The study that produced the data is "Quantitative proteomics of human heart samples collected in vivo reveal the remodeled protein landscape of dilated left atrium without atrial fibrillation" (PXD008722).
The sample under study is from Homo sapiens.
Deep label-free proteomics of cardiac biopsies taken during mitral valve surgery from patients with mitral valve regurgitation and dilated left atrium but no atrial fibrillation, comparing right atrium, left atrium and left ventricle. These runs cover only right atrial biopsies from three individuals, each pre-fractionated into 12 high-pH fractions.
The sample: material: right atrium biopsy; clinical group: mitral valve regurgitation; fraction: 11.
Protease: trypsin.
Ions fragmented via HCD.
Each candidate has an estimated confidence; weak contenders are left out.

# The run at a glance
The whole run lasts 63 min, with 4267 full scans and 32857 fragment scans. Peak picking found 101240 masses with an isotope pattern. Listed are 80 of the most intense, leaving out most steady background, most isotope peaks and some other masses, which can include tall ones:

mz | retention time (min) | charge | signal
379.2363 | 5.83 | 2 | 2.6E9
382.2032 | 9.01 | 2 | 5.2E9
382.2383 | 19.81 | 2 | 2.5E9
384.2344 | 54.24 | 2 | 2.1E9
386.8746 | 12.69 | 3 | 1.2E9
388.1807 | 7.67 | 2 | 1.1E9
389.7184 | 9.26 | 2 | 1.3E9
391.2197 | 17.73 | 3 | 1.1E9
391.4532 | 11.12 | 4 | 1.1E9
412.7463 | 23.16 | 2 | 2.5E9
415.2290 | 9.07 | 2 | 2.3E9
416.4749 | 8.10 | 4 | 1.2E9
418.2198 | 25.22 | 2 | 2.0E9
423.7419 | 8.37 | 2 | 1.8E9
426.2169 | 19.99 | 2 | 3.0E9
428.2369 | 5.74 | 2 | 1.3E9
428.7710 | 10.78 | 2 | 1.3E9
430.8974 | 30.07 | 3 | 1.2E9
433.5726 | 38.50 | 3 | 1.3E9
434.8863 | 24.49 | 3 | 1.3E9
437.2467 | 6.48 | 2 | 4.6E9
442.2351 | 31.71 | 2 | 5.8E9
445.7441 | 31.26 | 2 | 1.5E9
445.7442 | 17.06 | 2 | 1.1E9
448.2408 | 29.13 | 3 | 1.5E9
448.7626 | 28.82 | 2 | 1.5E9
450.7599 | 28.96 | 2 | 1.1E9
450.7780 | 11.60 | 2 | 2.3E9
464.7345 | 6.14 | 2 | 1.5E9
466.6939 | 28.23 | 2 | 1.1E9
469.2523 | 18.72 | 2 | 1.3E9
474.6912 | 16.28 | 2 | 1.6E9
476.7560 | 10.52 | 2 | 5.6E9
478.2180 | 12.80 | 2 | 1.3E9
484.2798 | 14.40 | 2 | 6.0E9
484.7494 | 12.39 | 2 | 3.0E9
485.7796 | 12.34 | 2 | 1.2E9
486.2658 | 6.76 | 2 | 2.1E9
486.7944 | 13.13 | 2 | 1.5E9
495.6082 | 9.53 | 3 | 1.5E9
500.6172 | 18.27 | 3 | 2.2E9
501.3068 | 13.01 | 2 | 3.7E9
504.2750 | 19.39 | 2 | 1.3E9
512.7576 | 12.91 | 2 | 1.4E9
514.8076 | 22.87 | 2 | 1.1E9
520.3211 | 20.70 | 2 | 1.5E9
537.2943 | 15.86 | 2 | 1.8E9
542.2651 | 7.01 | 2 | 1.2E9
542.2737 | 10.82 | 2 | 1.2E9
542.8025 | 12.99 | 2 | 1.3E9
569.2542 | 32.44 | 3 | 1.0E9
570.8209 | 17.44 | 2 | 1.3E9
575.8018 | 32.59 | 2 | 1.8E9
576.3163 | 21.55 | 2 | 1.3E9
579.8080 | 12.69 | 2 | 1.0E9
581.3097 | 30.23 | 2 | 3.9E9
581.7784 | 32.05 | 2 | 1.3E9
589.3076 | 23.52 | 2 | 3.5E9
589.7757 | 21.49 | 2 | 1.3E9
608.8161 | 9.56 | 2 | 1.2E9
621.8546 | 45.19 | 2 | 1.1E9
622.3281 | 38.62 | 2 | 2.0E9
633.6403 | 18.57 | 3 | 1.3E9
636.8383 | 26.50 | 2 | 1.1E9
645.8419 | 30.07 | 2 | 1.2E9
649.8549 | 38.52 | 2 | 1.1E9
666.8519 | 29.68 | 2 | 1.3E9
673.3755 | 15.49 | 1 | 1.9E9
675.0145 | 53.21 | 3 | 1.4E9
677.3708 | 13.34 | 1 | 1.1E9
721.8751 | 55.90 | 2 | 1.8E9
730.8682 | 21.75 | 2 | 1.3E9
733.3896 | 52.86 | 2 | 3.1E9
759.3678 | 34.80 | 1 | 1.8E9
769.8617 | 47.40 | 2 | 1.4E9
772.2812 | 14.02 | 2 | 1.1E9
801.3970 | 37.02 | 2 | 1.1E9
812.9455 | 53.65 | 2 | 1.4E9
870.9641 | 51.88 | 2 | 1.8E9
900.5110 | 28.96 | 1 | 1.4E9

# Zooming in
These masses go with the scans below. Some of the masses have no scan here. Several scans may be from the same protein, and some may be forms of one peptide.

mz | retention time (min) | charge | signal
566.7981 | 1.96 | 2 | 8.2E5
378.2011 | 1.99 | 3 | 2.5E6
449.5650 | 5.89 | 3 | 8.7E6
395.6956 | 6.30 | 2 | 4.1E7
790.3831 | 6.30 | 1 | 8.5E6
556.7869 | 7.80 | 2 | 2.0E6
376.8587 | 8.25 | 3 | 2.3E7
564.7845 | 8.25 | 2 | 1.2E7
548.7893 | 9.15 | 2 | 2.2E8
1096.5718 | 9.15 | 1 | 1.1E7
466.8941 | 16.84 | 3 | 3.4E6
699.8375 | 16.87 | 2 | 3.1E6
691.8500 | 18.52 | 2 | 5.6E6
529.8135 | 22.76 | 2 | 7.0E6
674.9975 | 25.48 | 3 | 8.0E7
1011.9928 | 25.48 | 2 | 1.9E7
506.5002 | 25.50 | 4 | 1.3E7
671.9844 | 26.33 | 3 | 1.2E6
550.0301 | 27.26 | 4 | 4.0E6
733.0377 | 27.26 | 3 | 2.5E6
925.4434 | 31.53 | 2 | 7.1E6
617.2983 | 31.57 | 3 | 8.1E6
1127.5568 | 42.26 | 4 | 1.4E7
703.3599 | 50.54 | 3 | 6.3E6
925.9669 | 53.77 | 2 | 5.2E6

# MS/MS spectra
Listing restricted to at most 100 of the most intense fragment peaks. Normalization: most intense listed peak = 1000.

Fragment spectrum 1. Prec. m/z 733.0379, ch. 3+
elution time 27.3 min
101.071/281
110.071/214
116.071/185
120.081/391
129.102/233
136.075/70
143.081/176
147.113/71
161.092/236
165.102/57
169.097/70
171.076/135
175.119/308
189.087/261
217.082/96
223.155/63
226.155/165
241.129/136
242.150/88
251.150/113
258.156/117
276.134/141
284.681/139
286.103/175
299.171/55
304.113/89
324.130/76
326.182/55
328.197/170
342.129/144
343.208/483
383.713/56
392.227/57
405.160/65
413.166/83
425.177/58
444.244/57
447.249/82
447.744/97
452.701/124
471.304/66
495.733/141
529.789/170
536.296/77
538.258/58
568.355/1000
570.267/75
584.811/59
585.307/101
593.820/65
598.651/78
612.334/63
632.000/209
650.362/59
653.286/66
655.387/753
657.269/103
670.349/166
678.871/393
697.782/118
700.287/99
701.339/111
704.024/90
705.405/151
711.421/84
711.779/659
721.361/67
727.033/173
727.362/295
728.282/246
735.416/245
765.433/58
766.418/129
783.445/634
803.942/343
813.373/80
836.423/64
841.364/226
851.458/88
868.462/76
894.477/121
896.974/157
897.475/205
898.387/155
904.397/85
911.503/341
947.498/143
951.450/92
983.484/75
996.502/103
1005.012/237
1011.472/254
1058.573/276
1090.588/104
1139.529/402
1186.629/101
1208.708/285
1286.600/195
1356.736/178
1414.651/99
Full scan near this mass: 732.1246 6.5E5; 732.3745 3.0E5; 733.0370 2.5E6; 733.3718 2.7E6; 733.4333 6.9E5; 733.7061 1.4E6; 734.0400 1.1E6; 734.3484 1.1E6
Interpretation: STDTGEHLGLQFQQSPKPAR
Match probability: 0.99
Other possibilities: none in contention
Protein: Cysteine and glycine-rich protein 3 (CSRP3, P50461)
Explained peaks: [(101.071, "immonium Q"), (110.071, "immonium H"), (120.081, "immonium F"), (161.092, "a2"), (169.097, "PA internal"), (171.076, "b2-H2O"), (175.119, "y1"), (189.087, "b2"), (217.082, "TD internal"), (223.155, "HL-CO internal"), (226.155, "PK internal"), (242.150, "LQ internal"), (251.150, "HL internal"), (276.134, "QF internal"), (284.681, "y5(2+)"), (286.103, "b3-H2O"), (299.171, "GLQ internal"), (304.113, "b3"), (324.130, "GEH internal"), (326.182, "y3-NH3"), (328.197, "y6(2+)"), (343.208, "y3"), (383.713, "y7-NH3(2+)"), (392.227, "y7(2+)"), (405.160, "b4"), (425.177, "TGEH internal"), (447.249, "y8-H2O(2+)"), (447.744, "y8-NH3(2+)"), (471.304, "y4"), (529.789, "y9(2+)"), (568.355, "y5"), (570.267, "b11(2+)"), (584.811, "y10-H2O(2+)"), (585.307, "y10-NH3(2+)"), (593.820, "y10(2+)"), (632.000, "y17(3+)"), (650.362, "y11(2+)"), (655.387, "y6"), (678.871, "y12(2+)"), (700.287, "a7"), (704.024, "y19(3+)"), (727.033, "prec-H2O(3+)"), (727.362, "prec-NH3(3+)"), (728.282, "b7"), (735.416, "y13(2+)"), (765.433, "y7-H2O"), (766.418, "y7-NH3"), (783.445, "y7"), (803.942, "y14(2+)"), (813.373, "a8"), (841.364, "b8"), (868.462, "y15(2+)"), (894.477, "y8-NH3"), (896.974, "y16(2+)"), (897.475, "y16(2+) 13C"), (898.387, "b9"), (911.503, "y8"), (947.498, "y17(2+)"), (996.502, "y18-NH3(2+)"), (1005.012, "y18(2+)"), (1011.472, "b10"), (1058.573, "y9"), (1139.529, "b11"), (1186.629, "y10"), (1286.600, "b12"), (1356.736, "y12"), (1414.651, "b13")]

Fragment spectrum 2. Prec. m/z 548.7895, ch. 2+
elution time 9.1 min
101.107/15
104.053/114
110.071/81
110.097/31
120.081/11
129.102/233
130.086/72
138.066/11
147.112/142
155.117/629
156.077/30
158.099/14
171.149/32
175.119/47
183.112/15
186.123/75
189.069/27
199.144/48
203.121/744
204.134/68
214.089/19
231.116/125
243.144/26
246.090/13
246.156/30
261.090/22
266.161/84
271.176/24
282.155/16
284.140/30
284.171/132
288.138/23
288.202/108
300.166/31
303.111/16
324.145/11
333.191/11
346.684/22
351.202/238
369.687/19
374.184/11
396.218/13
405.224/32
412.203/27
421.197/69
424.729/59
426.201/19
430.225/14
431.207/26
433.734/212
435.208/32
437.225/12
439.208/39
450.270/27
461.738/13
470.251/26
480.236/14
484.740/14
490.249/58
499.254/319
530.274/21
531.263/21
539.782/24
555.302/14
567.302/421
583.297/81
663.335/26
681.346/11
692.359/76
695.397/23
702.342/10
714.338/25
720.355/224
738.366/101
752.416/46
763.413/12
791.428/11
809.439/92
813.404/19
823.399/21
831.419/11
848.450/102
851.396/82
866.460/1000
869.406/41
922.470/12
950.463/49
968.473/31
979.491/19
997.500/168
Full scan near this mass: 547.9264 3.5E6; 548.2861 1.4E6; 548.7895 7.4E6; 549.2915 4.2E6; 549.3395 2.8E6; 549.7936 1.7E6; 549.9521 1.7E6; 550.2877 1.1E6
Interpretation: VMGGGKPWHK
Match probability: 0.99
Other possibilities: none in contention
Protein: Cysteine and glycine-rich protein 3 (CSRP3, P50461)
Explained peaks: [(101.107, "immonium K"), (104.053, "immonium M"), (110.071, "immonium H"), (129.102, "y1-H2O"), (130.086, "y1-NH3"), (147.112, "y1"), (186.123, "GK internal"), (189.069, "MG internal"), (203.121, "a2"), (231.116, "b2"), (243.144, "GGK internal"), (246.090, "MGG internal"), (266.161, "y2-H2O"), (284.140, "PW internal"), (284.171, "y2"), (288.138, "b3"), (300.166, "GGGK internal"), (303.111, "MGGG internal"), (324.145, "WH internal"), (405.224, "y7(2+)"), (421.197, "PWH internal"), (433.734, "y8(2+)"), (470.251, "y3"), (499.254, "y9(2+)"), (530.274, "b6"), (539.782, "prec-H2O(2+)"), (567.302, "y4"), (695.397, "y5"), (752.416, "y6"), (809.439, "y7"), (813.404, "b8"), (866.460, "y8"), (922.470, "a9"), (950.463, "b9"), (997.500, "y9")]

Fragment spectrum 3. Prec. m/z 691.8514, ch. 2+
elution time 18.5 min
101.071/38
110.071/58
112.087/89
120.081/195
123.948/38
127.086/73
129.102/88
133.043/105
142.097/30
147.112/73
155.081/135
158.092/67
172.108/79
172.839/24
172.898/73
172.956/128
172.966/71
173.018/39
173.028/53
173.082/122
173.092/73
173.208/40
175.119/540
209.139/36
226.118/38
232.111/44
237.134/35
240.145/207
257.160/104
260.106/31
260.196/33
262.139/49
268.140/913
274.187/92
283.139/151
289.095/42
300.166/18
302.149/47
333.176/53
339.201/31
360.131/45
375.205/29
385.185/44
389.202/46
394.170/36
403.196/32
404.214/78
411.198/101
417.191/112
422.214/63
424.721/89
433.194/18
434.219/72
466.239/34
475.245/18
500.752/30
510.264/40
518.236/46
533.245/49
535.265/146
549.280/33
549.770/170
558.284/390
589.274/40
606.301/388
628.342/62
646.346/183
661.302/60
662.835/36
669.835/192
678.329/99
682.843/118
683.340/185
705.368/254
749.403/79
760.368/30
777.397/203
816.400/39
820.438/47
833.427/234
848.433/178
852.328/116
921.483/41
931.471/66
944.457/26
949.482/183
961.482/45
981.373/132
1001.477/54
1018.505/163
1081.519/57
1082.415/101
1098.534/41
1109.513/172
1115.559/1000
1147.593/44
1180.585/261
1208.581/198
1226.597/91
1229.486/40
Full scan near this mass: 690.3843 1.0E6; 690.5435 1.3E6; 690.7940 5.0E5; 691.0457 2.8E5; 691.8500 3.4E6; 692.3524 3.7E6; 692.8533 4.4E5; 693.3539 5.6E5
Interpretation: [Gln->pyro-Glu]-QRPGQQVATC[Carbamidomethyl]VR
Match probability: 0.99
Other possibilities: none in contention
Protein: Cold shock domain-containing protein E1 (CSDE1, O75534)
Explained peaks: [(101.071, "immonium Q"), (112.087, "immonium R-NH3"), (127.086, "PG-CO internal"), (133.043, "immonium C(cam)"), (155.081, "PG internal"), (158.092, "y1-NH3"), (173.092, "AT internal"), (175.119, "y1"), (232.111, "C[Carbamidomethyl]V-CO internal"), (240.145, "a2"), (257.160, "y2-NH3"), (260.106, "C[Carbamidomethyl]V internal"), (268.140, "b2"), (274.187, "y2"), (283.139, "PGQ internal"), (389.202, "b7(2+)"), (411.198, "PGQQ internal"), (417.191, "y3-NH3"), (422.214, "b4"), (424.721, "b8(2+)"), (434.219, "y3"), (466.239, "b9-H2O(2+)"), (475.245, "b9(2+)"), (500.752, "y9-H2O(2+)"), (510.264, "PGQQV internal"), (518.236, "y4-NH3"), (533.245, "b5-NH3"), (535.265, "y4"), (549.280, "y10-H2O(2+)"), (549.770, "y10-NH3(2+)"), (558.284, "y10(2+)"), (589.274, "y5-NH3"), (606.301, "y5"), (661.302, "b6-NH3"), (678.329, "b6"), (682.843, "prec-H2O(2+)"), (683.340, "prec-NH3(2+)"), (705.368, "y6"), (749.403, "a7"), (760.368, "b7-NH3"), (777.397, "b7"), (816.400, "y7-NH3"), (820.438, "a8"), (833.427, "y7"), (848.433, "b8"), (921.483, "a9"), (931.471, "b9-H2O"), (944.457, "y8-NH3"), (949.482, "b9"), (961.482, "y8"), (1001.477, "y9-NH3"), (1018.505, "y9"), (1081.519, "a10"), (1098.534, "y10-NH3"), (1109.513, "b10"), (1115.559, "y10"), (1180.585, "a11"), (1208.581, "b11")]

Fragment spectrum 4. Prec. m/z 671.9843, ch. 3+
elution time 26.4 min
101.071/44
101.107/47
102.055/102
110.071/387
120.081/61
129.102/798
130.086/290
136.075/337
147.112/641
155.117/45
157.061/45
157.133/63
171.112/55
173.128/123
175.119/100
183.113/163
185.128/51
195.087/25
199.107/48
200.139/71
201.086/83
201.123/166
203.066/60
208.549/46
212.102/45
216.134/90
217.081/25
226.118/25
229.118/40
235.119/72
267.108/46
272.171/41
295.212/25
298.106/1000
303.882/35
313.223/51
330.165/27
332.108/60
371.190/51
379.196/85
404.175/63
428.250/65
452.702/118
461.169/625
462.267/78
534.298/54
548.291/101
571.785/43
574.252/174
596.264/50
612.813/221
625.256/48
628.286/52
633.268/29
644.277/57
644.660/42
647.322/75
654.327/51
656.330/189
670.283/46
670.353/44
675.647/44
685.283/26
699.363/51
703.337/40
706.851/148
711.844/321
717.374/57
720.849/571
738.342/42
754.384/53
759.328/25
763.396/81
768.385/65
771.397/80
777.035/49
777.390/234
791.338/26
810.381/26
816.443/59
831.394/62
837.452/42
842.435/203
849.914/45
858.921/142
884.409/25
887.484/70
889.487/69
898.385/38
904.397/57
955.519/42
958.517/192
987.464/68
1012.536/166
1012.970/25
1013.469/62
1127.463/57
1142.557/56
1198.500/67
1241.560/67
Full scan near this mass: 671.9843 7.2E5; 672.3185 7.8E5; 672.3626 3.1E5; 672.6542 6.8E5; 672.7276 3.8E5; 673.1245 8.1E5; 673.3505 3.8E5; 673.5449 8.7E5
Interpretation: KALDSTTVAAHESEIYC[Trioxidation]K
Match probability: 0.60
Other possibilities: none in contention
Protein: Cysteine and glycine-rich protein 3 (CSRP3, P50461), if the peptide is right
Explained peaks: [(101.107, "a1"), (102.055, "immonium E"), (110.071, "immonium H"), (129.102, "y1-H2O"), (130.086, "y1-NH3"), (136.075, "immonium Y"), (147.112, "y1"), (157.133, "AL-CO internal"), (171.112, "VA internal"), (173.128, "TV-CO internal"), (183.113, "b2-NH3"), (185.128, "AL internal"), (200.139, "b2"), (201.123, "TV internal"), (203.066, "DS internal"), (217.081, "ES internal"), (229.118, "LD internal"), (267.108, "HE internal"), (295.212, "b3-H2O"), (298.106, "y2"), (313.223, "b3"), (330.165, "SEI internal"), (428.250, "b4"), (461.169, "y3"), (548.291, "b11(2+)"), (574.252, "y4"), (612.813, "b12(2+)"), (647.322, "b13-H2O(2+)"), (656.330, "b13(2+)"), (685.283, "y5-H2O"), (699.363, "b7-H2O"), (711.844, "b14-H2O(2+)"), (717.374, "b7"), (720.849, "b14(2+)"), (768.385, "b15-H2O(2+)"), (777.390, "b15(2+)"), (816.443, "b8"), (849.914, "b16-H2O(2+)"), (858.921, "b16(2+)"), (887.484, "b9"), (958.517, "b10"), (1127.463, "y9"), (1198.500, "y10")]

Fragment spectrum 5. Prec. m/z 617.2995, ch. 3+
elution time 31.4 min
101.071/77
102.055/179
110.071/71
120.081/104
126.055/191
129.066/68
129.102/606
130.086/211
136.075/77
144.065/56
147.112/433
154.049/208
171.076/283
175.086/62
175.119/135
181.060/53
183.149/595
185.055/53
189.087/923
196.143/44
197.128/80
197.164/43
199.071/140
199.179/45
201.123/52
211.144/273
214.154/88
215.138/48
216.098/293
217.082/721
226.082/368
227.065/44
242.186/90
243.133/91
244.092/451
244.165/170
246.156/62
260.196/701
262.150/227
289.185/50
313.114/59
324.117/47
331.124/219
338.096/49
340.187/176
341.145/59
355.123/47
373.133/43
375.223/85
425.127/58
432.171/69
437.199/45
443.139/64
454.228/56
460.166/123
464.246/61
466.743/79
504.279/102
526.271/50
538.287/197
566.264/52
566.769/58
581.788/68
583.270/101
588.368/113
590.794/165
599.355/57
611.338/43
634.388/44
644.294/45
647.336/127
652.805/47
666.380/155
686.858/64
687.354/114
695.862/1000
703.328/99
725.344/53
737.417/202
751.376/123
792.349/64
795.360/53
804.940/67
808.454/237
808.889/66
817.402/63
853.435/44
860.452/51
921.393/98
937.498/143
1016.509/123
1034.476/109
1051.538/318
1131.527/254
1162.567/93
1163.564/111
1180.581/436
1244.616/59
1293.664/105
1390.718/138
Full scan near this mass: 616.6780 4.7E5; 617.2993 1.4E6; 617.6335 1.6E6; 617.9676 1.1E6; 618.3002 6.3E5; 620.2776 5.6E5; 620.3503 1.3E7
Interpretation: SENEPIENEAAKYDLK
Match probability: 0.99
Other possibilities: none in contention
Protein: Succinate--CoA ligase [GDP-forming] subunit beta, mitochondrial (SUCLG2, Q96I99)
Explained peaks: [(102.055, "immonium E"), (129.102, "y1-H2O"), (130.086, "y1-NH3"), (136.075, "immonium Y"), (147.112, "y1"), (183.149, "PI-CO internal"), (189.087, "a2"), (199.071, "b2-H2O"), (211.144, "PI internal"), (215.138, "IE-CO internal"), (216.098, "EN-CO internal"), (217.082, "b2"), (226.082, "EN-H2O internal"), (242.186, "y2-H2O"), (243.133, "IE internal"), (244.092, "EN internal"), (260.196, "y2"), (313.114, "b3-H2O"), (331.124, "b3"), (340.187, "EPI internal"), (341.145, "NEP internal"), (355.123, "ENE-H2O internal"), (373.133, "ENE internal"), (375.223, "y3"), (432.171, "a4"), (443.139, "b4-NH3"), (454.228, "NEPI internal"), (460.166, "b4"), (526.271, "y9(2+)"), (538.287, "y4"), (581.788, "y10-H2O(2+)"), (583.270, "PIENE internal"), (590.794, "y10(2+)"), (647.336, "y11(2+)"), (666.380, "y5"), (686.858, "y12-H2O(2+)"), (687.354, "y12-NH3(2+)"), (695.862, "y12(2+)"), (737.417, "y6"), (751.376, "y13-H2O(2+)"), (808.454, "y7"), (808.889, "y14-NH3(2+)"), (817.402, "y14(2+)"), (937.498, "y8"), (1051.538, "y9"), (1162.567, "y10-H2O"), (1163.564, "y10-NH3"), (1180.581, "y10"), (1293.664, "y11"), (1390.718, "y12")]

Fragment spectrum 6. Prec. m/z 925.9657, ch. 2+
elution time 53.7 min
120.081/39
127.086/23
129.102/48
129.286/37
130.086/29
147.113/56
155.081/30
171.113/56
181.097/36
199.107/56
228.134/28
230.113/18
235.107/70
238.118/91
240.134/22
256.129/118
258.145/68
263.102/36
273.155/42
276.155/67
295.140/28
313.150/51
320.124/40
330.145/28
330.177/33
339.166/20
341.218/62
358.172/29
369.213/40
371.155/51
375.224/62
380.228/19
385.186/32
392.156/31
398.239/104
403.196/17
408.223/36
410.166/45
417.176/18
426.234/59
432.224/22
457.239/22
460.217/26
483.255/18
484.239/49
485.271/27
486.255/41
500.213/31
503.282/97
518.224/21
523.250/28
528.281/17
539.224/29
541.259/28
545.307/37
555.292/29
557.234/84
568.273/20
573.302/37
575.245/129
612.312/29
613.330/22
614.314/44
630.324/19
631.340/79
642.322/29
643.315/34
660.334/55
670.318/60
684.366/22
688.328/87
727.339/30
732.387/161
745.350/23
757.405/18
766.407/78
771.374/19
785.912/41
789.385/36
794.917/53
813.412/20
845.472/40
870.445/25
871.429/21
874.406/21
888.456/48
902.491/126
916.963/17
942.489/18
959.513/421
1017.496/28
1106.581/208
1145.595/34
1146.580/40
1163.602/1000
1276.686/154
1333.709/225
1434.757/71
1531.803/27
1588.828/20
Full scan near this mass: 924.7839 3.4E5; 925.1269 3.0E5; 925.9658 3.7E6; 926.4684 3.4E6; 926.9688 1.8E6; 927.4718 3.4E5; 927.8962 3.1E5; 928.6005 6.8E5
Interpretation: N[Deamidated]FGPTGIGFGGLTQQVEK
Match probability: 0.99
Other possibilities: none in contention
Protein: Cysteine and glycine-rich protein 3 (CSRP3, P50461)
Explained peaks: [(120.081, "immonium F"), (127.086, "GP-CO internal"), (129.102, "y1-H2O"), (130.086, "y1-NH3"), (147.113, "y1"), (155.081, "GP internal"), (171.113, "GI internal"), (181.097, "PT-H2O internal"), (199.107, "PT internal"), (228.134, "QV internal"), (230.113, "TQ internal"), (235.107, "a2"), (238.118, "GPT-H2O internal"), (256.129, "GPT internal"), (258.145, "y2-H2O"), (263.102, "b2"), (276.155, "y2"), (313.150, "GPTG internal"), (320.124, "b3"), (358.172, "TQQ internal"), (369.213, "PTGI internal"), (375.224, "y3"), (403.196, "FGPT internal"), (417.176, "b4"), (426.234, "PTGIG internal"), (457.239, "TQQV internal"), (485.271, "y4-H2O"), (486.255, "y4-NH3"), (500.213, "b5-H2O"), (503.282, "y4"), (518.224, "b5"), (557.234, "b6-H2O"), (573.302, "y11-H2O(2+)"), (575.245, "b6"), (613.330, "y5-H2O"), (614.314, "y5-NH3"), (631.340, "y5"), (660.334, "a7"), (670.318, "b7-H2O"), (688.328, "b7"), (727.339, "b8-H2O"), (732.387, "y6"), (745.350, "b8"), (757.405, "y15-H2O(2+)"), (766.407, "y15(2+)"), (785.912, "y16-H2O(2+)"), (794.917, "y16(2+)"), (845.472, "y7"), (874.406, "b9-H2O"), (902.491, "y8"), (916.963, "prec-H2O(2+)"), (942.489, "y9-NH3"), (959.513, "y9"), (1106.581, "y10"), (1145.595, "y11-H2O"), (1146.580, "y11-NH3"), (1163.602, "y11"), (1276.686, "y12"), (1333.709, "y13"), (1434.757, "y14"), (1531.803, "y15"), (1588.828, "y16")]

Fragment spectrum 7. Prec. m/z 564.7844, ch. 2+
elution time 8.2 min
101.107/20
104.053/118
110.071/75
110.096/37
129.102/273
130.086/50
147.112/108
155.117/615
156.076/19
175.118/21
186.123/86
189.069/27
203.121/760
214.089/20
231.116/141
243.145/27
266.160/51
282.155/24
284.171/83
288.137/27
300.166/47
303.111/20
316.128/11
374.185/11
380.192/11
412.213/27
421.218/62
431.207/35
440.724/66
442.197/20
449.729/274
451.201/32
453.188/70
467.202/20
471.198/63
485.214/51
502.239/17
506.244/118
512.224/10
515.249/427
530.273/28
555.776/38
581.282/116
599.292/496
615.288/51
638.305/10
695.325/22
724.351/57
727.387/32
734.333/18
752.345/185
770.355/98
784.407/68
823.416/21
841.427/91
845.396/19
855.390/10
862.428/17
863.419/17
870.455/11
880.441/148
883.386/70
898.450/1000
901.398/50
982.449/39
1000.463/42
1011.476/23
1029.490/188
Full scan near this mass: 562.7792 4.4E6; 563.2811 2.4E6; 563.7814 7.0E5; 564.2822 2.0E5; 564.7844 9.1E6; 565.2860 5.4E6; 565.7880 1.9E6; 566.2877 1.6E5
Compared with scan 2, the neutral mass is about 31.99 Da heavier. Recurring here: that scan's b2, b3, b6, y1 and y2. Moved by the same mass: that scan's b8 to 845.396, b9 to 982.449, y3 to 502.239, y4 to 599.292, y5 to 727.387.
Interpretation: VMGGGKPW[Dioxidation]HK
Match probability: 0.90
Other possibilities: none in contention
Protein: Cysteine and glycine-rich protein 3 (CSRP3, P50461)
Explained peaks: [(101.107, "immonium K"), (104.053, "immonium M"), (110.071, "immonium H"), (129.102, "y1-H2O"), (130.086, "y1-NH3"), (147.112, "y1"), (186.123, "GK internal"), (189.069, "MG internal"), (203.121, "a2"), (231.116, "b2"), (243.145, "GGK internal"), (266.160, "y2-H2O"), (284.171, "y2"), (288.137, "b3"), (300.166, "GGGK internal"), (303.111, "MGGG internal"), (316.128, "PW[Dioxidation] internal"), (421.218, "y7(2+)"), (449.729, "y8(2+)"), (453.188, "PW[Dioxidation]H internal"), (485.214, "y3-NH3"), (502.239, "y3"), (515.249, "y9(2+)"), (530.273, "b6"), (555.776, "prec-H2O(2+)"), (581.282, "y4-H2O"), (599.292, "y4"), (727.387, "y5"), (784.407, "y6"), (841.427, "y7"), (845.396, "b8"), (898.450, "y8"), (982.449, "b9"), (1029.490, "y9")]

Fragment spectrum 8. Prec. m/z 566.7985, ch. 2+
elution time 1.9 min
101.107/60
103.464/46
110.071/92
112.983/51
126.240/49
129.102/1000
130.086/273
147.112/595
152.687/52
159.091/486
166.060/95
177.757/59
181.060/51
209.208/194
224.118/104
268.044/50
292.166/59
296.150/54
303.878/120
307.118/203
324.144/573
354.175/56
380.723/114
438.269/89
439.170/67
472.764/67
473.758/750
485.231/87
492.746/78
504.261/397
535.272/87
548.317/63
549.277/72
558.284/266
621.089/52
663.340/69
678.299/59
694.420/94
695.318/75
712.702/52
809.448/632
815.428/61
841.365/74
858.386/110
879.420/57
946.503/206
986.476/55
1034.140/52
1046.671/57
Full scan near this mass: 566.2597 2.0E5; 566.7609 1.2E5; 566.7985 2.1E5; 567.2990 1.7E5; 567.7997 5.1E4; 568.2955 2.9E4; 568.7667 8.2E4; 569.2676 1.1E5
Interpretation: WHDKQYKK
Match probability: 0.99
Other possibilities: none in contention
Protein: Small ribosomal subunit protein uS12 (RPS23, P62266)
Explained peaks: [(101.107, "immonium K"), (110.071, "immonium H"), (129.102, "y1-H2O"), (130.086, "y1-NH3"), (147.112, "y1"), (159.091, "immonium W"), (292.166, "YK internal"), (296.150, "a2"), (324.144, "b2"), (438.269, "y3"), (439.170, "b3"), (473.758, "y7(2+)"), (485.231, "b7-NH3(2+)"), (548.317, "y4-H2O"), (558.284, "prec-NH3(2+)"), (678.299, "b5-NH3"), (694.420, "y5"), (695.318, "b5"), (809.448, "y6"), (841.365, "b6-NH3"), (858.386, "b6"), (946.503, "y7"), (986.476, "b7")]

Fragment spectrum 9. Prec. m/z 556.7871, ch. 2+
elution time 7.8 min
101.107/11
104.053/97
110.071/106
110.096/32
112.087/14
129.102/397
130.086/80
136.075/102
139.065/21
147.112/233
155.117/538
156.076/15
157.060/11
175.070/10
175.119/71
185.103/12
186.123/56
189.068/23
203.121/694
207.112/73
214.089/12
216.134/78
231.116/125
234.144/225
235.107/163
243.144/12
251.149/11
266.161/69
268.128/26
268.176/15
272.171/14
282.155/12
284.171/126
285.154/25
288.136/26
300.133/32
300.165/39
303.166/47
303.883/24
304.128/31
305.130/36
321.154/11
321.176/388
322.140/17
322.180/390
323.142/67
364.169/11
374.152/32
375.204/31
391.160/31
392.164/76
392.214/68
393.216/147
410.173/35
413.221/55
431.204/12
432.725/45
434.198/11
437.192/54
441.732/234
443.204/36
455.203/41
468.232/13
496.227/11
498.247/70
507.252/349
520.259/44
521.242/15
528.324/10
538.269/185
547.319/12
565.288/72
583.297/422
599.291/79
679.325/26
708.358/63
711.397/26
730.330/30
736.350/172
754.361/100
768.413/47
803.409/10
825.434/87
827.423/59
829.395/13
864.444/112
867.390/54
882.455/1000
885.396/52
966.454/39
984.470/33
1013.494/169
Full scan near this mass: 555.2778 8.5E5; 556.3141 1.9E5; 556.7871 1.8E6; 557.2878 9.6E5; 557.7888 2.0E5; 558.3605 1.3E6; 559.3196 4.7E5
Against scan 2, the neutral mass is about 16.00 Da heavier. Recurring here: scan 2's b2, b3, y1 and y2. Moved by the same mass: scan 2's b8 to 829.395, b9 to 966.454, y4 to 583.297, y5 to 711.397, y6 to 768.413.
Interpretation: VMGGGKPW[Oxidation]HK
Match probability: 0.70
Other possibilities: none in contention
Protein: Cysteine and glycine-rich protein 3 (CSRP3, P50461), if the peptide is right
Explained peaks: [(101.107, "immonium K"), (104.053, "immonium M"), (110.071, "immonium H"), (129.102, "y1-H2O"), (130.086, "y1-NH3"), (147.112, "y1"), (186.123, "GK internal"), (189.068, "MG internal"), (203.121, "a2"), (231.116, "b2"), (243.144, "GGK internal"), (266.161, "y2-H2O"), (284.171, "y2"), (288.136, "b3"), (300.133, "PW[Oxidation] internal"), (300.165, "GGGK internal"), (413.221, "y7(2+)"), (437.192, "PW[Oxidation]H internal"), (441.732, "y8(2+)"), (468.232, "y3-H2O"), (507.252, "y9(2+)"), (565.288, "y4-H2O"), (583.297, "y4"), (711.397, "y5"), (768.413, "y6"), (825.434, "y7"), (829.395, "b8"), (882.455, "y8"), (966.454, "b9"), (1013.494, "y9")]

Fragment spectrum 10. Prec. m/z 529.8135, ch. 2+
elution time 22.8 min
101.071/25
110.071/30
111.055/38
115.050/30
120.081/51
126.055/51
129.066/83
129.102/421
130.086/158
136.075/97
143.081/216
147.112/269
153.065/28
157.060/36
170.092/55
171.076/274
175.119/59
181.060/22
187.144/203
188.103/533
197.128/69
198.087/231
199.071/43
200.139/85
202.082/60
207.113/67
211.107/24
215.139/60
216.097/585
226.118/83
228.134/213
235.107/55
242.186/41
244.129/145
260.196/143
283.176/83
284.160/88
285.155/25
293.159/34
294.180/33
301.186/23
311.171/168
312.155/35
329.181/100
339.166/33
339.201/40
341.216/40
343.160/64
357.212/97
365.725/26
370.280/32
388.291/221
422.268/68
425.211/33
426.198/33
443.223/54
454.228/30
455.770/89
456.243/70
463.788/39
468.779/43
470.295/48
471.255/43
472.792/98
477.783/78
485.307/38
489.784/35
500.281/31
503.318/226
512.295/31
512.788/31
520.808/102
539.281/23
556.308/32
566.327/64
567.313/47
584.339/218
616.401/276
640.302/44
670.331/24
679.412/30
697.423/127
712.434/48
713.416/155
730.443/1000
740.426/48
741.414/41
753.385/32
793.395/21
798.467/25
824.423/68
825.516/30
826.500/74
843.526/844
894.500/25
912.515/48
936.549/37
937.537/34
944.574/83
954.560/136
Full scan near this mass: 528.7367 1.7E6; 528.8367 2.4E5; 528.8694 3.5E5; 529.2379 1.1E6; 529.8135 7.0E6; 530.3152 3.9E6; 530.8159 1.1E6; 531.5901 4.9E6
Interpretation: NTLNIDKLK
Match probability: 0.99
Other possibilities: none in contention
Protein: Nucleoporin p58/p45 (NUP58, Q9BVL2)
Explained peaks: [(129.102, "y1-H2O"), (130.086, "y1-NH3"), (147.112, "y1"), (187.144, "TL-CO internal"), (188.103, "a2"), (197.128, "TL-H2O internal"), (198.087, "b2-H2O"), (199.071, "b2-NH3"), (200.139, "LN-CO internal"), (215.139, "TL internal"), (216.097, "b2"), (228.134, "LN internal"), (242.186, "y2-H2O"), (244.129, "DK internal"), (260.196, "y2"), (301.186, "a3"), (311.171, "b3-H2O"), (312.155, "b3-NH3"), (329.181, "b3"), (341.216, "LNI internal"), (343.160, "NID internal"), (357.212, "y6-NH3(2+)"), (365.725, "y6(2+)"), (370.280, "y3-H2O"), (388.291, "y3"), (422.268, "y7(2+)"), (425.211, "b4-H2O"), (426.198, "b4-NH3"), (443.223, "b4"), (456.243, "LNID internal"), (463.788, "y8-H2O(2+)"), (470.295, "IDKL internal"), (471.255, "NIDK internal"), (472.792, "y8(2+)"), (485.307, "y4-H2O"), (503.318, "y4"), (520.808, "prec-H2O(2+)"), (539.281, "b5-NH3"), (556.308, "b5"), (616.401, "y5"), (712.434, "y6-H2O"), (713.416, "y6-NH3"), (730.443, "y6"), (825.516, "y7-H2O"), (826.500, "y7-NH3"), (843.526, "y7"), (894.500, "b8-H2O"), (912.515, "b8"), (944.574, "y8")]

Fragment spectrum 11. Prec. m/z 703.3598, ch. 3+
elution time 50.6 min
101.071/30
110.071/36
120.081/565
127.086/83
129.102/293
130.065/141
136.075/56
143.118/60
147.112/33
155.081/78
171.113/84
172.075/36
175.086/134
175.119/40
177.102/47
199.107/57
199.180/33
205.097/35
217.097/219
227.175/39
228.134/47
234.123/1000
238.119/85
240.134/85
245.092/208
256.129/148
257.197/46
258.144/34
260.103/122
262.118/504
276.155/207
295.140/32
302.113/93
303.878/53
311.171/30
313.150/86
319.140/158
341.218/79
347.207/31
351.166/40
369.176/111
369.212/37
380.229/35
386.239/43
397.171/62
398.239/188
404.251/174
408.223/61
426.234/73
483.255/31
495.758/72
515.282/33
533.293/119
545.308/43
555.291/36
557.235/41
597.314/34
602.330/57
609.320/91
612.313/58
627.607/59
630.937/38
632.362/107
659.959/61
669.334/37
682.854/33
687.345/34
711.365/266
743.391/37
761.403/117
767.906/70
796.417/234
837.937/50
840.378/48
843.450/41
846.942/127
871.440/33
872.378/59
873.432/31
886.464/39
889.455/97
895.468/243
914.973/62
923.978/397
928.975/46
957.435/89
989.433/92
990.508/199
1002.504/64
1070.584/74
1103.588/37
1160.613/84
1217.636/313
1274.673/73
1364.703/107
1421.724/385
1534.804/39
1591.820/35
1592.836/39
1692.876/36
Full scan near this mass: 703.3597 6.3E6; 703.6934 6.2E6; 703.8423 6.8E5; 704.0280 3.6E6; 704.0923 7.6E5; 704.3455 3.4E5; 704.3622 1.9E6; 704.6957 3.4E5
Compared with scan 6, the neutral mass is about 257.14 Da heavier. Shifted by that mass: that scan's y1 to 404.251 (y3 here), y2 to 533.293 (y4 here), y3 to 632.362 (y5 here).
Interpretation: NFGPTGIGFGGLTQQ[Deamidated]VEKKE
Match probability: 0.95
Other possibilities: none in contention
Protein: Cysteine and glycine-rich protein 3 (CSRP3, P50461)
Explained peaks: [(101.071, "immonium Q"), (120.081, "immonium F"), (127.086, "GP-CO internal"), (143.118, "GI-CO internal"), (155.081, "GP internal"), (171.113, "GI internal"), (177.102, "FG-CO internal"), (199.107, "PT internal"), (205.097, "FG internal"), (228.134, "GIG internal"), (234.123, "a2"), (238.119, "GPT-H2O internal"), (245.092, "b2-NH3"), (256.129, "GPT internal"), (257.197, "KK internal"), (258.144, "y2-H2O"), (262.118, "b2"), (276.155, "y2"), (302.113, "b3-NH3"), (313.150, "GPTG internal"), (319.140, "b3"), (369.212, "PTGI internal"), (386.239, "y3-H2O"), (404.251, "y3"), (426.234, "PTGIG internal"), (495.758, "y8(2+)"), (515.282, "y4-H2O"), (533.293, "y4"), (557.235, "b6-NH3"), (597.314, "y17(3+)"), (609.320, "y11(2+)"), (632.362, "y5"), (669.334, "b7-H2O"), (682.854, "y12(2+)"), (687.345, "b7"), (711.365, "y13(2+)"), (743.391, "y6-H2O"), (761.403, "y6"), (767.906, "y14(2+)"), (796.417, "y15(2+)"), (837.937, "y16-H2O(2+)"), (846.942, "y16(2+)"), (886.464, "y17-H2O(2+)"), (889.455, "y7"), (895.468, "y17(2+)"), (914.973, "y18-H2O(2+)"), (923.978, "y18(2+)"), (990.508, "y8"), (1103.588, "y9"), (1160.613, "y10"), (1217.636, "y11"), (1364.703, "y12"), (1421.724, "y13"), (1534.804, "y14"), (1591.820, "y15"), (1592.836, "y15 13C"), (1692.876, "y16")]

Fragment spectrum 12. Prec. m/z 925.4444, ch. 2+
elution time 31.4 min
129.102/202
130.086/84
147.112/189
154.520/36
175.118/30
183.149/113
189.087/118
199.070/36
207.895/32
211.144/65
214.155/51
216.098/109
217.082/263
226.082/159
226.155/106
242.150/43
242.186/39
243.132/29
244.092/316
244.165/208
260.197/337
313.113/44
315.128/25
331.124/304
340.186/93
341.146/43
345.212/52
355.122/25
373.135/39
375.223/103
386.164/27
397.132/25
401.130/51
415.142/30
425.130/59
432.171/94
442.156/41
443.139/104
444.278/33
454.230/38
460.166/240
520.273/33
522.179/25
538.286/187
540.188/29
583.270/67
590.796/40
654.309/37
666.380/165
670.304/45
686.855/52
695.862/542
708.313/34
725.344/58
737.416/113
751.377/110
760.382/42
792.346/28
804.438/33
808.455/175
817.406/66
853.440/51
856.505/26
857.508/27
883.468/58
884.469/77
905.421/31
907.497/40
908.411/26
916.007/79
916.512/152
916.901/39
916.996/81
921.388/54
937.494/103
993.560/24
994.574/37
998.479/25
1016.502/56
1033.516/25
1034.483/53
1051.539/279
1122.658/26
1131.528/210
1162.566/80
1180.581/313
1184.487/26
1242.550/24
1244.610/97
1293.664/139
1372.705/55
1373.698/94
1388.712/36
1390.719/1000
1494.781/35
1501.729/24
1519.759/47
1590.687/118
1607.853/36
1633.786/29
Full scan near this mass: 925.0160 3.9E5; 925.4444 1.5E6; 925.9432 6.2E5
The same neutral mass as scan 5, in a different charge state and at about the same time. Recurring here: that scan's y8, y9, y10, y10(2+), y11, y12, y12(2+) and y14(2+).
Interpretation: SENEPIENEAAKYDLK
Match probability: 0.99
Other possibilities: none in contention
Protein: Succinate--CoA ligase [GDP-forming] subunit beta, mitochondrial (SUCLG2, Q96I99)
Explained peaks: [(129.102, "y1-H2O"), (130.086, "y1-NH3"), (147.112, "y1"), (183.149, "PI-CO internal"), (189.087, "a2"), (199.070, "b2-H2O"), (211.144, "PI internal"), (216.098, "EN-CO internal"), (217.082, "b2"), (226.082, "EN-H2O internal"), (242.186, "y2-H2O"), (243.132, "IE internal"), (244.092, "EN internal"), (260.197, "y2"), (313.113, "b3-H2O"), (315.128, "NEA internal"), (331.124, "b3"), (340.186, "EPI internal"), (341.146, "NEP internal"), (355.122, "ENE-H2O internal"), (373.135, "ENE internal"), (375.223, "y3"), (386.164, "NEAA internal"), (432.171, "a4"), (442.156, "b4-H2O"), (443.139, "b4-NH3"), (454.230, "NEPI internal"), (460.166, "b4"), (520.273, "y4-H2O"), (538.286, "y4"), (540.188, "b5-NH3"), (583.270, "PIENE internal"), (590.796, "y10(2+)"), (654.309, "PIENEA internal"), (666.380, "y5"), (670.304, "b6"), (686.855, "y12-H2O(2+)"), (695.862, "y12(2+)"), (737.416, "y6"), (751.377, "y13-H2O(2+)"), (760.382, "y13(2+)"), (808.455, "y7"), (817.406, "y14(2+)"), (937.494, "y8"), (1051.539, "y9"), (1162.566, "y10-H2O"), (1180.581, "y10"), (1293.664, "y11"), (1372.705, "y12-H2O"), (1373.698, "y12-NH3"), (1390.719, "y12"), (1519.759, "y13"), (1590.687, "b14")]

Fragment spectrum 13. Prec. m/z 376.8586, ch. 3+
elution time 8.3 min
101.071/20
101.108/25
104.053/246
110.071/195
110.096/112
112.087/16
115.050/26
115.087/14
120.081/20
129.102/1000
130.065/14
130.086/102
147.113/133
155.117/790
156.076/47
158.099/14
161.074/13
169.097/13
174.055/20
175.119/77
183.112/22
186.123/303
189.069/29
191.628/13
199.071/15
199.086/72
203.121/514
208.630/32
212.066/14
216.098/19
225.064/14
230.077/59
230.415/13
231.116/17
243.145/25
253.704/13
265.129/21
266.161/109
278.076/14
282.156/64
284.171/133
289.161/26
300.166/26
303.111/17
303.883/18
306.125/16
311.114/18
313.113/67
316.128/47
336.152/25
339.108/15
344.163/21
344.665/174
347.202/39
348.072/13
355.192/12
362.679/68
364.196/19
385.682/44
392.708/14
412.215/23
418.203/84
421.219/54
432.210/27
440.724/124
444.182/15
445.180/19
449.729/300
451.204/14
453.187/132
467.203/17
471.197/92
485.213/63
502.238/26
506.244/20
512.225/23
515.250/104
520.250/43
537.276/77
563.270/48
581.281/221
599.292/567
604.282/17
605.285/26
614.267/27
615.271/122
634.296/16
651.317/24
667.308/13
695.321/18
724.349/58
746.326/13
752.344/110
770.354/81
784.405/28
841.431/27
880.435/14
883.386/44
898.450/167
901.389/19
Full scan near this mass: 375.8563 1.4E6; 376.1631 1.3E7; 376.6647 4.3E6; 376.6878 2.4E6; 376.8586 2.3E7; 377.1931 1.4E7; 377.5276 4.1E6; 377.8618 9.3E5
Same neutral mass as scan 7, in a different charge state and at about the same time. Shared peaks include that scan's y3, y4, y6, y7, y7(2+), y8, y8(2+) and y9(2+).
Interpretation: VMGGGKPW[Dioxidation]HK
Match probability: 0.90
Other possibilities: none in contention
Protein: Cysteine and glycine-rich protein 3 (CSRP3, P50461)
Explained peaks: [(101.108, "immonium K"), (104.053, "immonium M"), (110.071, "immonium H"), (129.102, "y1-H2O"), (130.086, "y1-NH3"), (147.113, "y1"), (203.121, "a2"), (231.116, "b2"), (243.145, "GGK internal"), (266.161, "y2-H2O"), (284.171, "y2"), (300.166, "GGGK internal"), (303.111, "MGGG internal"), (364.196, "y5(2+)"), (392.708, "y6(2+)"), (421.219, "y7(2+)"), (449.729, "y8(2+)"), (453.187, "PW[Dioxidation]H internal"), (485.213, "y3-NH3"), (502.238, "y3"), (515.250, "y9(2+)"), (581.281, "y4-H2O"), (599.292, "y4"), (784.405, "y6"), (841.431, "y7"), (898.450, "y8")]

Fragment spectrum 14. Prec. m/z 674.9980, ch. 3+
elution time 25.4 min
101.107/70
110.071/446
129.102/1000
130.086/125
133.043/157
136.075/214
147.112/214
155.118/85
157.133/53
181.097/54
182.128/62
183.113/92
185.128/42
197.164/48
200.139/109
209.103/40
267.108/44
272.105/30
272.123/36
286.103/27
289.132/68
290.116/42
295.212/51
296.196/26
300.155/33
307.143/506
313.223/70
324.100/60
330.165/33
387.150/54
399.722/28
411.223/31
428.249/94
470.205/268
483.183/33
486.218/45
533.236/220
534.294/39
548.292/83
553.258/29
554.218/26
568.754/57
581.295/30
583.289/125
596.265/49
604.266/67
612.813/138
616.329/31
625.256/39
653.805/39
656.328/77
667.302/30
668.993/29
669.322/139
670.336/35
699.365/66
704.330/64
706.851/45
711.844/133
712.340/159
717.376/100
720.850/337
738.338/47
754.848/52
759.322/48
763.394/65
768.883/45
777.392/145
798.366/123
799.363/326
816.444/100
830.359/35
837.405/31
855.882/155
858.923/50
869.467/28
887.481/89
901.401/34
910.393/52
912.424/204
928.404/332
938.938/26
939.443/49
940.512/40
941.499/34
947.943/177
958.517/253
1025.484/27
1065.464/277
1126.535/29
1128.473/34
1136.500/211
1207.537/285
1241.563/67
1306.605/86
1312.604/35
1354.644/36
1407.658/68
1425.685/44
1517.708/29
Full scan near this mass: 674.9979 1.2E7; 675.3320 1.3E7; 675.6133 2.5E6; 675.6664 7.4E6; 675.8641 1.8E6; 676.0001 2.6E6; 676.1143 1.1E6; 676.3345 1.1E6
Interpretation: KALDSTTVAAHESEIYC[Carbamidomethyl]K
Match probability: 0.99
Other possibilities: none in contention
Protein: Cysteine and glycine-rich protein 3 (CSRP3, P50461)
Explained peaks: [(101.107, "a1"), (110.071, "immonium H"), (129.102, "y1-H2O"), (130.086, "y1-NH3"), (133.043, "immonium C(cam)"), (136.075, "immonium Y"), (147.112, "y1"), (157.133, "AL-CO internal"), (182.128, "b2-H2O"), (183.113, "b2-NH3"), (185.128, "AL internal"), (200.139, "b2"), (209.103, "AH internal"), (267.108, "HE internal"), (289.132, "y2-H2O"), (290.116, "y2-NH3"), (295.212, "b3-H2O"), (296.196, "b3-NH3"), (300.155, "b6-NH3(2+)"), (307.143, "y2"), (313.223, "b3"), (324.100, "YC[Carbamidomethyl] internal"), (330.165, "SEI internal"), (399.722, "b8-H2O(2+)"), (411.223, "b4-NH3"), (428.249, "b4"), (470.205, "y3"), (483.183, "HESE internal"), (533.236, "y8(2+)"), (548.292, "b11(2+)"), (568.754, "y9(2+)"), (583.289, "y4"), (612.813, "b12(2+)"), (616.329, "b6"), (653.805, "y11(2+)"), (656.328, "b13(2+)"), (668.993, "prec-H2O(3+)"), (669.322, "prec-NH3(3+)"), (699.365, "b7-H2O"), (704.330, "y12(2+)"), (711.844, "b14-H2O(2+)"), (712.340, "b14-H2O(2+) 13C"), (717.376, "b7"), (720.850, "b14(2+)"), (754.848, "y13(2+)"), (768.883, "b15-NH3(2+)"), (777.392, "b15(2+)"), (798.366, "y14(2+)"), (799.363, "y6"), (816.444, "b8"), (855.882, "y15(2+)"), (858.923, "b16(2+)"), (869.467, "b9-H2O"), (887.481, "b9"), (910.393, "y7-H2O"), (912.424, "y16(2+)"), (928.404, "y7"), (938.938, "b17(2+)"), (939.443, "b17(2+) 13C"), (940.512, "b10-H2O"), (941.499, "b10-NH3"), (947.943, "y17(2+)"), (958.517, "b10"), (1065.464, "y8"), (1136.500, "y9"), (1207.537, "y10"), (1306.605, "y11"), (1407.658, "y12")]

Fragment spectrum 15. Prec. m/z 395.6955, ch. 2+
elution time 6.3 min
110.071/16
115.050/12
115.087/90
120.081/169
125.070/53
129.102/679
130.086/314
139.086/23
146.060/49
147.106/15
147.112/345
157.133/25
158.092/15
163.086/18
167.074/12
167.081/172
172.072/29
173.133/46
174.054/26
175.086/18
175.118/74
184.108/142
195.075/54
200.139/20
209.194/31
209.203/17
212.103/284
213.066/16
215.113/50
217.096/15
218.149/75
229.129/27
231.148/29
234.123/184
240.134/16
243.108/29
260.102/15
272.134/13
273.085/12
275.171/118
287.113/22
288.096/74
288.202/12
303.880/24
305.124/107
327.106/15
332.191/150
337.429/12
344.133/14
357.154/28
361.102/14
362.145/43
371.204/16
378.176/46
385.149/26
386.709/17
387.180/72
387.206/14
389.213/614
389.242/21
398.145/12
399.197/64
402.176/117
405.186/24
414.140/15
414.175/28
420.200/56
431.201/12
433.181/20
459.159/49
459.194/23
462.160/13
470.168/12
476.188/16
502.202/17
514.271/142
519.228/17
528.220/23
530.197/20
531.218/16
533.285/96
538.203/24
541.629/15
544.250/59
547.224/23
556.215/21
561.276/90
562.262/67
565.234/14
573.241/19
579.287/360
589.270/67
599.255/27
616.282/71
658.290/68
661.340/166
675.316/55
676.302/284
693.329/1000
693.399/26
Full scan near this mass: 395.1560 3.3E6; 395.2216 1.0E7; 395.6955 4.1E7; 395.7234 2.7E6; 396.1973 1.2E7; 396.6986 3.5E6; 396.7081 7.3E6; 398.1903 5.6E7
Interpretation: PNW[Trp->Kynurenin]GGGAK
Match probability: 0.90
Other possibilities: none in contention
Protein: Cysteine and glycine-rich protein 3 (CSRP3, P50461)
Explained peaks: [(115.050, "GG internal"), (129.102, "y1-H2O"), (130.086, "y1-NH3"), (147.112, "y1"), (172.072, "GGG internal"), (184.108, "a2"), (195.075, "b2-NH3"), (200.139, "y2-H2O"), (212.103, "b2"), (218.149, "y2"), (243.108, "GGGA internal"), (275.171, "y3"), (305.124, "NW[Trp->Kynurenin] internal"), (332.191, "y4"), (362.145, "NW[Trp->Kynurenin]G internal"), (385.149, "b3-NH3"), (387.180, "prec-NH3(2+)"), (389.213, "y5"), (402.176, "b3"), (431.201, "a4"), (459.194, "b4"), (556.215, "b6-NH3"), (562.262, "y6-NH3"), (573.241, "b6"), (579.287, "y6"), (676.302, "y7-NH3"), (693.329, "y7")]

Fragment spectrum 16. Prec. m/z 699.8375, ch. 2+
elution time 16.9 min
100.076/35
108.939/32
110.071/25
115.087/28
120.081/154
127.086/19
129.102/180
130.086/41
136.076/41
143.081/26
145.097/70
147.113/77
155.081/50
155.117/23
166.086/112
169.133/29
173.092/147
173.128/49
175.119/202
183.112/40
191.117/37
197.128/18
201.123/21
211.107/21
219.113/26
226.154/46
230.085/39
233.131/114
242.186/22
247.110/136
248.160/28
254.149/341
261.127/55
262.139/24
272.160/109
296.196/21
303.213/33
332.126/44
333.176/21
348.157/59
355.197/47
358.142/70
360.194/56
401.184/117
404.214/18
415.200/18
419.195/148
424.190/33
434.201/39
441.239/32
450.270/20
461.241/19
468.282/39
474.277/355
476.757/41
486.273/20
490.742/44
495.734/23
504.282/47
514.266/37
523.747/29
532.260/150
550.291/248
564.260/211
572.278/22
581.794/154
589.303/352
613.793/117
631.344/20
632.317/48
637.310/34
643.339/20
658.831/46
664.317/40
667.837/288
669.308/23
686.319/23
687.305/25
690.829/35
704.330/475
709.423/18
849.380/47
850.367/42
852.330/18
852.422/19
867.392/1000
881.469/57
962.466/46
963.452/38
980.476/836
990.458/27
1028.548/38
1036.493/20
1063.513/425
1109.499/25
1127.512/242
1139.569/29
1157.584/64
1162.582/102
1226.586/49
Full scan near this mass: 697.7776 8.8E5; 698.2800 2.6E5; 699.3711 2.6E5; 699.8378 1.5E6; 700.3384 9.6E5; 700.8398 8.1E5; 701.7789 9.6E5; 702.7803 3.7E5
Interpretation: ATVM[Oxidation]LYDDGNKR
Match probability: 0.99
Other possibilities: none in contention
Protein: Vasodilator-stimulated phosphoprotein (VASP, P50552)
Explained peaks: [(136.076, "immonium Y"), (145.097, "a2"), (155.081, "b2-H2O"), (173.092, "b2"), (173.128, "TV-CO internal"), (175.119, "y1"), (183.112, "TV-H2O internal"), (201.123, "TV internal"), (233.131, "M[Oxidation]L-CO internal"), (247.110, "VM[Oxidation] internal"), (254.149, "b3-H2O"), (261.127, "M[Oxidation]L internal"), (272.160, "b3"), (303.213, "y2"), (348.157, "TVM[Oxidation] internal"), (355.197, "b4-CH4SO"), (360.194, "VM[Oxidation]L internal"), (401.184, "b4-H2O"), (419.195, "b4"), (424.190, "M[Oxidation]LY internal"), (434.201, "y7(2+)"), (461.241, "TVM[Oxidation]L internal"), (468.282, "b5-CH4SO"), (474.277, "y4"), (490.742, "y8(2+)"), (514.266, "b5-H2O"), (532.260, "y9-CH4SO(2+)"), (564.260, "y9(2+)"), (572.278, "y5-NH3"), (581.794, "y10-CH4SO(2+)"), (589.303, "y5"), (613.793, "y10(2+)"), (631.344, "b6-CH4SO"), (632.317, "y11-CH4SO(2+)"), (664.317, "y11(2+)"), (667.837, "prec-CH4SO(2+)"), (686.319, "y6-H2O"), (687.305, "y6-NH3"), (690.829, "prec-H2O(2+)"), (704.330, "y6"), (849.380, "y7-H2O"), (850.367, "y7-NH3"), (867.392, "y7"), (962.466, "y8-H2O"), (963.452, "y8-NH3"), (980.476, "y8"), (1063.513, "y9-CH4SO"), (1109.499, "y9-H2O"), (1127.512, "y9"), (1162.582, "y10-CH4SO"), (1226.586, "y10")]

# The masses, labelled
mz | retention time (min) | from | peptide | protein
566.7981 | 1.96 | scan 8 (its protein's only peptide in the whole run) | WHDKQYKK | RPS23 (rests on one peptide)
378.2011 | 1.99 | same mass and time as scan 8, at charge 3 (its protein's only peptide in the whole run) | WHDKQYKK | RPS23 (rests on one peptide)
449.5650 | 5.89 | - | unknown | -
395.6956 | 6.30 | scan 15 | PNW[Trp->Kynurenin]GGGAK | CSRP3
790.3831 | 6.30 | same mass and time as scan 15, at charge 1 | PNW[Trp->Kynurenin]GGGAK | CSRP3
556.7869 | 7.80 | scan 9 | VMGGGKPW[Oxidation]HK (uncertain) | CSRP3, if the peptide is right
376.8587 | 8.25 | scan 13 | VMGGGKPW[Dioxidation]HK | CSRP3
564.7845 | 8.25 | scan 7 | VMGGGKPW[Dioxidation]HK | CSRP3
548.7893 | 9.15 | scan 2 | VMGGGKPWHK | CSRP3
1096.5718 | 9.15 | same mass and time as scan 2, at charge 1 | VMGGGKPWHK | CSRP3
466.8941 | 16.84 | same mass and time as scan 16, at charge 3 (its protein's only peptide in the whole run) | ATVM[Oxidation]LYDDGNKR | VASP (rests on one peptide)
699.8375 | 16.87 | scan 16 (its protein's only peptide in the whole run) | ATVM[Oxidation]LYDDGNKR | VASP (rests on one peptide)
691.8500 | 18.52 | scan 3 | [Gln->pyro-Glu]-QRPGQQVATC[Carbamidomethyl]VR | CSDE1
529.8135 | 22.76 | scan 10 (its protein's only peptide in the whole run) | NTLNIDKLK | NUP58 (rests on one peptide)
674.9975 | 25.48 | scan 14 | KALDSTTVAAHESEIYC[Carbamidomethyl]K | CSRP3
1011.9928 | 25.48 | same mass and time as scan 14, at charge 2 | KALDSTTVAAHESEIYC[Carbamidomethyl]K | CSRP3
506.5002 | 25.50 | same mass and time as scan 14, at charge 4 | KALDSTTVAAHESEIYC[Carbamidomethyl]K | CSRP3
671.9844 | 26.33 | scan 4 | KALDSTTVAAHESEIYC[Trioxidation]K (uncertain) | CSRP3, if the peptide is right
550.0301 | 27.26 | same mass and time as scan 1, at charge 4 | STDTGEHLGLQFQQSPKPAR | CSRP3
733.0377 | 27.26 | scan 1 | STDTGEHLGLQFQQSPKPAR | CSRP3
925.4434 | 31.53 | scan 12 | SENEPIENEAAKYDLK | SUCLG2
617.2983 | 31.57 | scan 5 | SENEPIENEAAKYDLK | SUCLG2
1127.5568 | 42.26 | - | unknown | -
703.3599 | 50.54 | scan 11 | NFGPTGIGFGGLTQQ[Deamidated]VEKKE | CSRP3
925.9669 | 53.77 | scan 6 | N[Deamidated]FGPTGIGFGGLTQQVEK | CSRP3

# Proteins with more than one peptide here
- Scans 1, 2, 6, 7, 11, 13, 14 and 15: 6 peptides of Cysteine and glycine-rich protein 3 (CSRP3, P50461). These scans cover residues 2-9, 42-59, 81-100, 133-142 and 175-194 of its 194 residues. Scans 4 and 9 may belong here too.